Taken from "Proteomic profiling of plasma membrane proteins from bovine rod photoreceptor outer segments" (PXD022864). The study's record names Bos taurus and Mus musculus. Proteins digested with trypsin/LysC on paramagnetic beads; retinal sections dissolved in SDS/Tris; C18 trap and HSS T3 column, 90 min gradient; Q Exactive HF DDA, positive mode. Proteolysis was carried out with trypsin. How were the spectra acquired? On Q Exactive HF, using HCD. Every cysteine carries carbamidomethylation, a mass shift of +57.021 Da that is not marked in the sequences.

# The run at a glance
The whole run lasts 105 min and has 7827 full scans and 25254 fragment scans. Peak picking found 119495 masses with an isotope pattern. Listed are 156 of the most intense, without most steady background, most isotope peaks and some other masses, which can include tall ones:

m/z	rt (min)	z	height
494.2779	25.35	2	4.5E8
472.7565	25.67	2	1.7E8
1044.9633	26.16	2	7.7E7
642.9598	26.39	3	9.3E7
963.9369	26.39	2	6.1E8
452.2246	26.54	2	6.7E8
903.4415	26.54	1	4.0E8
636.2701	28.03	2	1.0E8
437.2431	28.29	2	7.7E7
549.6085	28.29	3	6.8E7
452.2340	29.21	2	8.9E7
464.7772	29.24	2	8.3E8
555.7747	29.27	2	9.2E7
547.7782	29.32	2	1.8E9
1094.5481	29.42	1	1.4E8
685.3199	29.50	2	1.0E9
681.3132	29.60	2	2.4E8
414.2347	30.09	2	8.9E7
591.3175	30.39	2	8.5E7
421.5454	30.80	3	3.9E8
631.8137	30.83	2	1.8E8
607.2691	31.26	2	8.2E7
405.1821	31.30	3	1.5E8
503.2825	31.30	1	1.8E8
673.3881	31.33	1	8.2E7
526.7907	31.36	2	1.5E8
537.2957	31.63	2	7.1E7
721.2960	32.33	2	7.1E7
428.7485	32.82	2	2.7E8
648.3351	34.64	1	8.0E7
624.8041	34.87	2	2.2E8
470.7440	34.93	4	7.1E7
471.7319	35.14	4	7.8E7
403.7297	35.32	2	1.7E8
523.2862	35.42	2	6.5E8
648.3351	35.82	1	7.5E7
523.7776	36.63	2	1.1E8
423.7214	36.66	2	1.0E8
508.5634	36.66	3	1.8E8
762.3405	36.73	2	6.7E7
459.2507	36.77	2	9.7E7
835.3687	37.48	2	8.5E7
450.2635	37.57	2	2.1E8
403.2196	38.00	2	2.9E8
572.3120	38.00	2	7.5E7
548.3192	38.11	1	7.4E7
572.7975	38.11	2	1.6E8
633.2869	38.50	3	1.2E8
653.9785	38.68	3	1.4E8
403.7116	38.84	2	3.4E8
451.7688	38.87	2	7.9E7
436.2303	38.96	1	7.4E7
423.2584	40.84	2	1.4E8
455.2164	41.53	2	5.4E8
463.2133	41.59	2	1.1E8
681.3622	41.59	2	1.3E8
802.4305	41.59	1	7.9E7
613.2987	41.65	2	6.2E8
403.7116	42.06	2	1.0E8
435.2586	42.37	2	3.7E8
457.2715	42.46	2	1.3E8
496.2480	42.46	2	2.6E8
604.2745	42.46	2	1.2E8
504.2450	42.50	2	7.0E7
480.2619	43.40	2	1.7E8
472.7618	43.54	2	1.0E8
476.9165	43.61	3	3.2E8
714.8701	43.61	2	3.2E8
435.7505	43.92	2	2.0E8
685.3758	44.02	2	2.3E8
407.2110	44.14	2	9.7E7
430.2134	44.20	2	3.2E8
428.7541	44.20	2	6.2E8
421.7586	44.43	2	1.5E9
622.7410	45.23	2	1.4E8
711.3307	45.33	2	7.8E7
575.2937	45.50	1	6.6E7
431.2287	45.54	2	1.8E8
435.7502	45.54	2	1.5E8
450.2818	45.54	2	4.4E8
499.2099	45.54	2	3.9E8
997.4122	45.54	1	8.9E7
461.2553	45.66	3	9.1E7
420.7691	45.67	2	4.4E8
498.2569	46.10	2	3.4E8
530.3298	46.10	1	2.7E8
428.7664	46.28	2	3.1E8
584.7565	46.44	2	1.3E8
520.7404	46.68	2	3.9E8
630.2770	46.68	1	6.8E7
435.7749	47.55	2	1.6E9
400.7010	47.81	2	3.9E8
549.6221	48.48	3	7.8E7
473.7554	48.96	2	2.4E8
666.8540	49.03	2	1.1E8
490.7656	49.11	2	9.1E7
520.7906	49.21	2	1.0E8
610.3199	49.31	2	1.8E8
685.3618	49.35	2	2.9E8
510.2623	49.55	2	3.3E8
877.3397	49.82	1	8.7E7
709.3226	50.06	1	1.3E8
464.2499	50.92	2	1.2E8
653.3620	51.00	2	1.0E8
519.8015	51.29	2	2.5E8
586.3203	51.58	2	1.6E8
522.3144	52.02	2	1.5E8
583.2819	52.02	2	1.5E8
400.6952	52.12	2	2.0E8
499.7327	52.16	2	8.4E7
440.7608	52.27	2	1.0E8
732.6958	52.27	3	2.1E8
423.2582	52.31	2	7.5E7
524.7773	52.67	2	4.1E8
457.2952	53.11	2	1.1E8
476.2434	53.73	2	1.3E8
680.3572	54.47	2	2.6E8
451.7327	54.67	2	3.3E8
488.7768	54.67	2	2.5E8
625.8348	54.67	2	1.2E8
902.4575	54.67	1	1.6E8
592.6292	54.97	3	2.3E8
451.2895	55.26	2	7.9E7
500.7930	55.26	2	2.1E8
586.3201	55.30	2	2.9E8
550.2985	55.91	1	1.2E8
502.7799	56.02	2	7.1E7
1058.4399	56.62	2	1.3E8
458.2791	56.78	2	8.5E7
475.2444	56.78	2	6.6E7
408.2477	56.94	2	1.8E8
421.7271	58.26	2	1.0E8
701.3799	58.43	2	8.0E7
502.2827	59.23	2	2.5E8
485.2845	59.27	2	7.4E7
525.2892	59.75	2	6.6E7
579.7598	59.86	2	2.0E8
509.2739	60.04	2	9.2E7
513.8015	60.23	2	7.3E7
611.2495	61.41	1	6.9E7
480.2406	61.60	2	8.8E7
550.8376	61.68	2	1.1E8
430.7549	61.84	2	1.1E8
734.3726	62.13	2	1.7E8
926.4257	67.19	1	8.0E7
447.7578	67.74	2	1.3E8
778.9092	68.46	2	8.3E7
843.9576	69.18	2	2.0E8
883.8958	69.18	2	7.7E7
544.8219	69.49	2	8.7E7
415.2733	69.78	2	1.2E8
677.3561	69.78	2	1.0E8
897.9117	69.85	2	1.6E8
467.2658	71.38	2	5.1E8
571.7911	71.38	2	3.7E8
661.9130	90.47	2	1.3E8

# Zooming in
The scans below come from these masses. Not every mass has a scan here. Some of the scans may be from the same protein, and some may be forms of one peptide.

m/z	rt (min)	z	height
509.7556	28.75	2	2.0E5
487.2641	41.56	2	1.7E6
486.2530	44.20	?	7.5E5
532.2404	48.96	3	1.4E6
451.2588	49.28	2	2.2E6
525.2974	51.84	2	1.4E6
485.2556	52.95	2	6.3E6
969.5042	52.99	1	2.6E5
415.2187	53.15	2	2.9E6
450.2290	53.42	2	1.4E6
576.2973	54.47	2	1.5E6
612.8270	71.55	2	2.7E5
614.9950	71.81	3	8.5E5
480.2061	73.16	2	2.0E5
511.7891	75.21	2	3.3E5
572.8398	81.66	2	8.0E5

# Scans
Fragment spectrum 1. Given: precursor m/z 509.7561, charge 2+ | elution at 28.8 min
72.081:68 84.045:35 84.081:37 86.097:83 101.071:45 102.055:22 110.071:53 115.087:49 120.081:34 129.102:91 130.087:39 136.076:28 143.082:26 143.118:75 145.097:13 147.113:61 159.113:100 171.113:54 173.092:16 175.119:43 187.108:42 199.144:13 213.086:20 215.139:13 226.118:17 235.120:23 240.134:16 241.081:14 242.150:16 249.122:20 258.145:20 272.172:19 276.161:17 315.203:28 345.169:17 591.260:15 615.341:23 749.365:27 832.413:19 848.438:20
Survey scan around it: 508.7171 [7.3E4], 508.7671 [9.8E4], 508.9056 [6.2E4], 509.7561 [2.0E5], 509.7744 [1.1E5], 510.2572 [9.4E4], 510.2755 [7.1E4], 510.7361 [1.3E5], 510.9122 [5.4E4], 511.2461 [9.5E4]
Interpretation: SVLQEDAEK 99%
Protein: Rab GTPase-binding effector protein 1 (Rabep1, O35551)
Identified fragments:
- 72.081: imm. V
- 84.045: imm. E-H2O
- 84.081: imm. K-NH3
- 86.097: imm. L/I
- 101.071: imm. Q
- 102.055: imm. E
- 129.102: y1-H2O
- 130.087: y1-NH3
- 147.113: y1
- 159.113: a2
- 187.108: b2
- 258.145: y2-H2O
- 276.161: y2
- 591.260: y5
- 832.413: y7

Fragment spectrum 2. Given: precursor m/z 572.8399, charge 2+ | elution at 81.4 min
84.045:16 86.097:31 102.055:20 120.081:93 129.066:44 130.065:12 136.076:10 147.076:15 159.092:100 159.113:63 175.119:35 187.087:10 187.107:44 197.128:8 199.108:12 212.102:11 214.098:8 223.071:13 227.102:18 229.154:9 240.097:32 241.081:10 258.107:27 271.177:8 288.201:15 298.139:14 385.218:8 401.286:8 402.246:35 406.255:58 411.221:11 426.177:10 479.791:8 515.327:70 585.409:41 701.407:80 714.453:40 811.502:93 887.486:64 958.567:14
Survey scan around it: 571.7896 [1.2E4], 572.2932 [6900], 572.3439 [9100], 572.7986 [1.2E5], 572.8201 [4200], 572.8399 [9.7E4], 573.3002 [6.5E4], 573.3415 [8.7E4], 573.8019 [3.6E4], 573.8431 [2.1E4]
Interpretation: SVFPEAIIIR 99%
Protein: NADH dehydrogenase [ubiquinone] 1 alpha subcomplex subunit 9, mitochondrial (Ndufa9, Q9DC69)
Identified fragments:
- 84.045: imm. E-H2O
- 86.097: imm. L/I
- 102.055: imm. E
- 120.081: imm. F
- 159.113: a2
- 175.119: y1
- 187.107: b2
- 199.108: int. PE-CO
- 227.102: int. PE
- 271.177: y2-NH3
- 288.201: y2
- 298.139: int. PEA
- 401.286: y3
- 406.255: y7²⁺
- 411.221: int. PEAI
- 479.791: y8²⁺
- 585.409: y5
- 714.453: y6
- 811.502: y7
- 958.567: y8

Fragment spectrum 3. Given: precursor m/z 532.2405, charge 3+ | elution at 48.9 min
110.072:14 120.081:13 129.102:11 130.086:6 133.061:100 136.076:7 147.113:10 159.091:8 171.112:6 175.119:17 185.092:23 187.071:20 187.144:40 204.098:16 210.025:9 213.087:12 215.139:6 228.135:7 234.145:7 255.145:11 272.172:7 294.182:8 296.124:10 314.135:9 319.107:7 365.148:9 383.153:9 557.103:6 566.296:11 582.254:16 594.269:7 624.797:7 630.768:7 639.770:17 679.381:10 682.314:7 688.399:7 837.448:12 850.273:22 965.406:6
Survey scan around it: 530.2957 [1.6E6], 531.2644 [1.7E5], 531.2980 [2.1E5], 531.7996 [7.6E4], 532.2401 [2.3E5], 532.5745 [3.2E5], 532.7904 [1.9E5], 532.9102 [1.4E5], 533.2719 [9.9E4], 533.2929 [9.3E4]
Interpretation: DPTSWHVHTCGLAN 90%
Protein: Aryl-hydrocarbon-interacting protein-like 1 (Aipl1, Q924K1)
Identified fragments:
- 110.072: imm. H
- 133.061: y1
- 159.091: imm. W
- 171.112: int. GL
- 185.092: a2
- 187.071: y2-NH3
- 204.098: y2
- 213.087: b2
- 296.124: b3-H2O
- 314.135: b3
- 319.107: int. TCG
- 383.153: b4-H2O
- 630.768: b11-H2O²⁺
- 639.770: b11²⁺

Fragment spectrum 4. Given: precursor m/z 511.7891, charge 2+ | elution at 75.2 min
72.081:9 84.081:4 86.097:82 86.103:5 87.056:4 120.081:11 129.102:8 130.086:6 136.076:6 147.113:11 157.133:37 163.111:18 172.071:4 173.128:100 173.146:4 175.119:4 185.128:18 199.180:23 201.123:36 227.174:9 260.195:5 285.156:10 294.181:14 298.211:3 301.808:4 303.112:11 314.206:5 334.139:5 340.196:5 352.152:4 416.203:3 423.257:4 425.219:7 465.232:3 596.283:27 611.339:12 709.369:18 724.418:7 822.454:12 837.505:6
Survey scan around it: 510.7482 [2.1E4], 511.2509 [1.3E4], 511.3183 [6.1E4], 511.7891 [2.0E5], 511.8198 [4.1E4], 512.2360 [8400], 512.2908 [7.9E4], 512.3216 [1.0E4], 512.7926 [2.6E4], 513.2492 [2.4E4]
Interpretation: SIIIGNMFK 99%
Protein: Aryl-hydrocarbon-interacting protein-like 1 (Aipl1, Q924K1)
Identified fragments:
- 84.081: imm. K-NH3
- 86.097: imm. L/I
- 87.056: imm. N
- 120.081: imm. F
- 129.102: y1-H2O
- 130.086: y1-NH3
- 147.113: y1
- 172.071: int. GN
- 173.128: a2
- 199.180: int. II-CO
- 201.123: b2
- 227.174: int. II
- 285.156: int. IGN
- 294.181: y2
- 303.112: int. GNM
- 314.206: b3
- 425.219: y3
- 596.283: y5
- 709.369: y6
- 822.454: y7

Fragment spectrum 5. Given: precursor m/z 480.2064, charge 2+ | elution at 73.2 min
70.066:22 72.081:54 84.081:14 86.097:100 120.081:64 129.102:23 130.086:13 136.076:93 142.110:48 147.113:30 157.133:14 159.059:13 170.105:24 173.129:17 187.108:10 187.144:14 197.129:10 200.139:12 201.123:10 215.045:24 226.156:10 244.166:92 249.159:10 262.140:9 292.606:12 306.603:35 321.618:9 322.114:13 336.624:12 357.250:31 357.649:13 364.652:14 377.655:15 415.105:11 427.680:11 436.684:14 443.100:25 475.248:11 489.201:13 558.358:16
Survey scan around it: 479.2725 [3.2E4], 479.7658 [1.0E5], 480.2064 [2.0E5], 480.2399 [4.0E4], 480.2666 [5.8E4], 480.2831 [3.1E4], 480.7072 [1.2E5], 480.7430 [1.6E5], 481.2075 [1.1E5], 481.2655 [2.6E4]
Interpretation: no reliable match

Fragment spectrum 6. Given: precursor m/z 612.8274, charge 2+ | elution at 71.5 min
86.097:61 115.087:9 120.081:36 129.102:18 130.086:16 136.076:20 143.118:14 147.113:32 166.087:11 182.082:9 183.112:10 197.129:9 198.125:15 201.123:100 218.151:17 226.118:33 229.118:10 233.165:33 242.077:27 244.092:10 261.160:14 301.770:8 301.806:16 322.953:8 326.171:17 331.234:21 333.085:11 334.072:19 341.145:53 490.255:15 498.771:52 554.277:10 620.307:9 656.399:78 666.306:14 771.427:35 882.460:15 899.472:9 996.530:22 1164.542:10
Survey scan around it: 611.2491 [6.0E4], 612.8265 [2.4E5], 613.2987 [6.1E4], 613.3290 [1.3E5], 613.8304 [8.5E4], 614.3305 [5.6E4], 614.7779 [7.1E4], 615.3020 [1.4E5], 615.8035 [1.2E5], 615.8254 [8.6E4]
Interpretation: DLPQDPLDLAK 99%
Protein: Evolutionarily conserved signaling intermediate in Toll pathway, mitochondrial (Ecsit, Q9QZH6)
Identified fragments:
- 86.097: imm. L/I
- 129.102: y1-H2O
- 130.086: y1-NH3
- 147.113: y1
- 198.125: int. PQ-CO
- 201.123: a2
- 218.151: y2
- 226.118: int. PQ
- 229.118: b2
- 244.092: int. QD
- 326.171: b3
- 331.234: y3
- 341.145: int. PQD
- 490.255: y9-NH3²⁺
- 498.771: y9²⁺
- 656.399: y6
- 666.306: b6
- 771.427: y7
- 882.460: y8-NH3
- 899.472: y8
- 996.530: y9

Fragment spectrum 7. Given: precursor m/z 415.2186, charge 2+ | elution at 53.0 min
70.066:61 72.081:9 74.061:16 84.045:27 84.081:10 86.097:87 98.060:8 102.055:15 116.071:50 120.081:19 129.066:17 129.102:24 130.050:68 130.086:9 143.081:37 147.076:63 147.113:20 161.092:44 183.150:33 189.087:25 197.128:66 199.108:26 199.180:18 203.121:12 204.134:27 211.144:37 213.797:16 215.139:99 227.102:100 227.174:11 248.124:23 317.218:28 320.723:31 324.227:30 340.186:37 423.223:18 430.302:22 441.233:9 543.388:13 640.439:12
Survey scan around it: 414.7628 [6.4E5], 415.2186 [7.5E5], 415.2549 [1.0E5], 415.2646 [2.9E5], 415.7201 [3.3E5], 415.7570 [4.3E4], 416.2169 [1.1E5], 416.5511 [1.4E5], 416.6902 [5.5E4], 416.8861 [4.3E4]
Interpretation: EIPELTQ 75%
Protein: Fas apoptotic inhibitory molecule 1 (Faim, Q9WUD8), if the peptide is right
Identified fragments:
- 70.066: imm. P
- 74.061: imm. T
- 84.045: imm. E-H2O
- 86.097: imm. L/I
- 102.055: a1
- 129.066: y1-H2O
- 130.050: y1-NH3
- 147.076: y1
- 215.139: a2
- 248.124: y2
- 340.186: b3
- 441.233: int. PELT

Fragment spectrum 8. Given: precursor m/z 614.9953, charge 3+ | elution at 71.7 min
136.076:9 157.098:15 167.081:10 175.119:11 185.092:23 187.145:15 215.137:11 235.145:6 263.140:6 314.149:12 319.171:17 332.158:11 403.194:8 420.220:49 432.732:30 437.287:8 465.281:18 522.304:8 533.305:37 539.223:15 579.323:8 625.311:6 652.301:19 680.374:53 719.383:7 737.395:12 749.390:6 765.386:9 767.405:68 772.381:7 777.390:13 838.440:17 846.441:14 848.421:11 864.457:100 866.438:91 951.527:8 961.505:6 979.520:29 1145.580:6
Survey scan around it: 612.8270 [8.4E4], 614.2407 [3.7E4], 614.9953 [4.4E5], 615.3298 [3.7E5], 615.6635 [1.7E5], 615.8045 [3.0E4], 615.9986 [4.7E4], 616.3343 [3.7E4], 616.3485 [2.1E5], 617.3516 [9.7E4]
Interpretation: TILHGGTGELPSFITGSR 99%
Protein: Aryl-hydrocarbon-interacting protein-like 1 (Aipl1, Q924K1)
Identified fragments:
- 157.098: int. PS-CO
- 167.081: int. PS-H2O
- 175.119: y1
- 185.092: int. PS
- 187.145: a2
- 215.137: b2
- 314.149: int. PSF-H2O
- 319.171: y3
- 332.158: int. PSF
- 403.194: y4-NH3
- 420.220: y4
- 432.732: y8²⁺
- 437.287: a4
- 465.281: b4
- 522.304: b5
- 533.305: y5
- 579.323: b6
- 680.374: b7
- 719.383: b8-H2O
- 737.395: b8
- 749.390: y7-H2O
- 767.405: y7
- 838.440: a9
- 846.441: y8-H2O
- 848.421: b9-H2O
- 864.457: y8
- 866.438: b9
- 951.527: a10
- 961.505: b10-H2O
- 979.520: b10

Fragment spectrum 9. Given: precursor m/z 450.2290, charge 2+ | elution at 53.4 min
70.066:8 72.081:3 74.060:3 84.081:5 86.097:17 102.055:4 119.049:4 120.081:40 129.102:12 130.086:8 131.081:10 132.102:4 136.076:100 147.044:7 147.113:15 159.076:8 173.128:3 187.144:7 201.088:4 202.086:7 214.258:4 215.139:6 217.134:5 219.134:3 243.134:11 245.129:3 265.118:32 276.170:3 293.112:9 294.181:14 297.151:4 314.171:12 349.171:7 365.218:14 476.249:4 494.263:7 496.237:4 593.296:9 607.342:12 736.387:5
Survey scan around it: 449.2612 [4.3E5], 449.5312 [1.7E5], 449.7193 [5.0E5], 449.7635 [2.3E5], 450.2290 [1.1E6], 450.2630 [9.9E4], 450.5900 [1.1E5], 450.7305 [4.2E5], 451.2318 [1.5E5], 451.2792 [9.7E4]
Interpretation: YELEAFK 99%
Protein: Hsp90 co-chaperone Cdc37 (Cdc37, Q61081)
Identified fragments:
- 84.081: imm. K-NH3
- 86.097: imm. L/I
- 102.055: imm. E
- 120.081: imm. F
- 129.102: y1-H2O
- 130.086: y1-NH3
- 136.076: imm. Y
- 147.113: y1
- 201.088: int. EA
- 215.139: int. EL-CO
- 243.134: int. EL
- 265.118: a2
- 276.170: y2-H2O
- 293.112: b2
- 294.181: y2
- 314.171: int. LEA
- 365.218: y3
- 476.249: y4-H2O
- 494.263: y4
- 607.342: y5
- 736.387: y6

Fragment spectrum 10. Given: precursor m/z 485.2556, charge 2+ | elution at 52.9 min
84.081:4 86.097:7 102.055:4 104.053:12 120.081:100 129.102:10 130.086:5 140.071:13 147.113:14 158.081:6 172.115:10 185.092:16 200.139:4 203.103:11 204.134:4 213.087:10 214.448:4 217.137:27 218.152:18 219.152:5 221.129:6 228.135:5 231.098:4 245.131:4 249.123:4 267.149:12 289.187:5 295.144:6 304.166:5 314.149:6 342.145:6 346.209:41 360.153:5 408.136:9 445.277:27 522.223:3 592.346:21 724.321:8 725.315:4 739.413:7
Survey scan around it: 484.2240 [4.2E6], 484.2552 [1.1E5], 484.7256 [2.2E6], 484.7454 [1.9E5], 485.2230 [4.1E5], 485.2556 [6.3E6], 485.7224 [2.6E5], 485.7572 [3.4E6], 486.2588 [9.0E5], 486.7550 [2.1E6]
Interpretation: ETFFVGAAK 99%
Protein: Fas apoptotic inhibitory molecule 1 (Faim, Q9WUD8)
Identified fragments:
- 84.081: imm. K-NH3
- 102.055: a1
- 120.081: imm. F
- 129.102: y1-H2O
- 130.086: y1-NH3
- 147.113: y1
- 200.139: y2-H2O
- 203.103: a2
- 213.087: b2-H2O
- 218.152: y2
- 221.129: int. TF-CO
- 228.135: int. VGA
- 231.098: b2
- 249.123: int. TF
- 267.149: int. FF-CO
- 289.187: y3
- 295.144: int. FF
- 304.166: int. FVG
- 346.209: y4
- 360.153: b3-H2O
- 445.277: y5
- 592.346: y6
- 739.413: y7

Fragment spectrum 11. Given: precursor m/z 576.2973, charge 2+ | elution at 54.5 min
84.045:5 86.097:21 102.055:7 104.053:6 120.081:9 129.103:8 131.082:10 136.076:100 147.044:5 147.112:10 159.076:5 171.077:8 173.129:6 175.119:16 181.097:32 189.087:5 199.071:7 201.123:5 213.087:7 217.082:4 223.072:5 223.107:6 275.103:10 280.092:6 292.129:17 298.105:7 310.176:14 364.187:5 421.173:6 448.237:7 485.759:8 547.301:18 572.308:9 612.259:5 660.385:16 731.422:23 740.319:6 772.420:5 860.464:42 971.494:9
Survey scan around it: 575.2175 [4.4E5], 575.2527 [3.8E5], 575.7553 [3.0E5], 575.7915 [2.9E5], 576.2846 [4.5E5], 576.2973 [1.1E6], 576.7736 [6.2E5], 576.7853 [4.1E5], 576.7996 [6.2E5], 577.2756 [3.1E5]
Interpretation: YQEAIVCLR 99%
Protein: Aryl-hydrocarbon-interacting protein-like 1 (Aipl1, Q924K1)
Identified fragments:
- 84.045: imm. E-H2O
- 86.097: imm. L/I
- 102.055: imm. E
- 136.076: imm. Y
- 175.119: y1
- 275.103: b2-NH3
- 292.129: b2
- 421.173: b3
- 448.237: y3
- 485.759: y8-H2O²⁺
- 547.301: y4
- 660.385: y5
- 731.422: y6
- 860.464: y7
- 971.494: y8-NH3

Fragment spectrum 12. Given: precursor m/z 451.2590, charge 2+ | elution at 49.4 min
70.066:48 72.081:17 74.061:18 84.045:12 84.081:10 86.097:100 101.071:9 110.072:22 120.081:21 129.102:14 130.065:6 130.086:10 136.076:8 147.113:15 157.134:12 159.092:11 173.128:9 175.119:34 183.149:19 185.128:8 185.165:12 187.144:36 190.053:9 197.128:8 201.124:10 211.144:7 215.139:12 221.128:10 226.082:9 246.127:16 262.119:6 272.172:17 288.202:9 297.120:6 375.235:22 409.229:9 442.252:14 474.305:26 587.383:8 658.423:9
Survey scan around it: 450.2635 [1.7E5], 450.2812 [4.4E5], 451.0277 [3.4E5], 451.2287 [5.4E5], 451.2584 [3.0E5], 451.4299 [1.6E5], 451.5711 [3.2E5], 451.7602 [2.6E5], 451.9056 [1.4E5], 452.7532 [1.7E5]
Interpretation: QDALVSLR 99%
Protein: Protein RUFY3 (Rufy3, Q9D394)
Identified fragments:
- 72.081: imm. V
- 84.045: imm. Q-NH3
- 86.097: imm. L/I
- 101.071: a1
- 175.119: y1
- 226.082: b2-H2O
- 288.202: y2
- 297.120: b3-H2O
- 375.235: y3
- 442.252: precursor-H2O²⁺
- 474.305: y4
- 587.383: y5
- 658.423: y6

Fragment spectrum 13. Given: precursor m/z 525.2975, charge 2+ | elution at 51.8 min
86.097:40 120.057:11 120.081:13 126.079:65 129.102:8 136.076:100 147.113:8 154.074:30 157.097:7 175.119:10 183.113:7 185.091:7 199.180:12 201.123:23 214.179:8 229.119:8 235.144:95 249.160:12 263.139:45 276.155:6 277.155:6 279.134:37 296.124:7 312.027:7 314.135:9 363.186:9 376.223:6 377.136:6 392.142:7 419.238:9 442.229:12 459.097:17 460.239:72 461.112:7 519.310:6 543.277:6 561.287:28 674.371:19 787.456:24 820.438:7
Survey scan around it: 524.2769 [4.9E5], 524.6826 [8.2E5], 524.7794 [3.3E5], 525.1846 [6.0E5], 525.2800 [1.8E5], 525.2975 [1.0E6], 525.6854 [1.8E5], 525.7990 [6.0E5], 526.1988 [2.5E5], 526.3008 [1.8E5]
Interpretation: YVLLSPTEK 99%
Protein: Protocadherin Fat 2 (FAT2, F1MPF3, Bos taurus)
Identified fragments:
- 86.097: imm. L/I
- 129.102: y1-H2O
- 136.076: imm. Y
- 147.113: y1
- 157.097: int. SP-CO
- 183.113: int. LS-H2O
- 185.091: int. SP
- 201.123: int. LS
- 229.119: y4-NH3²⁺
- 235.144: a2
- 263.139: b2
- 276.155: y2
- 376.223: b3
- 543.277: y5-H2O
- 561.287: y5
- 674.371: y6
- 787.456: y7

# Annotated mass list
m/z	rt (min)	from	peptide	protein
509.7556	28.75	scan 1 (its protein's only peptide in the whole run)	SVLQEDAEK	Rabep1 (rests on one peptide)
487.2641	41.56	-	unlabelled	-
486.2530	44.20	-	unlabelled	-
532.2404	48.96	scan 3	DPTSWHVHTCGLAN	Aipl1
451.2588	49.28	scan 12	QDALVSLR	Rufy3
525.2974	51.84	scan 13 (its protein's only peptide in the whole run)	YVLLSPTEK	FAT2 (rests on one peptide)
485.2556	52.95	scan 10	ETFFVGAAK	Faim
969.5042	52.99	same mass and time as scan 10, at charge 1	ETFFVGAAK	Faim
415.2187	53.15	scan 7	EIPELTQ (uncertain)	Faim, if the peptide is right
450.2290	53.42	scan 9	YELEAFK	Cdc37
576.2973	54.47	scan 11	YQEAIVCLR	Aipl1
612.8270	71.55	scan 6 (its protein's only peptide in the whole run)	DLPQDPLDLAK	Ecsit (rests on one peptide)
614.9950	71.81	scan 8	TILHGGTGELPSFITGSR	Aipl1
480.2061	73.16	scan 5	unlabelled	-
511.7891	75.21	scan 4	SIIIGNMFK	Aipl1
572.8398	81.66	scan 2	SVFPEAIIIR	Ndufa9

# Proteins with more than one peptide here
- Scans 3, 4, 8 and 11: 4 peptides of Aryl-hydrocarbon-interacting protein-like 1 (Aipl1, Q924K1). These scans cover residues 15-32, 60-68, 112-125 and 201-209 of its 328 residues.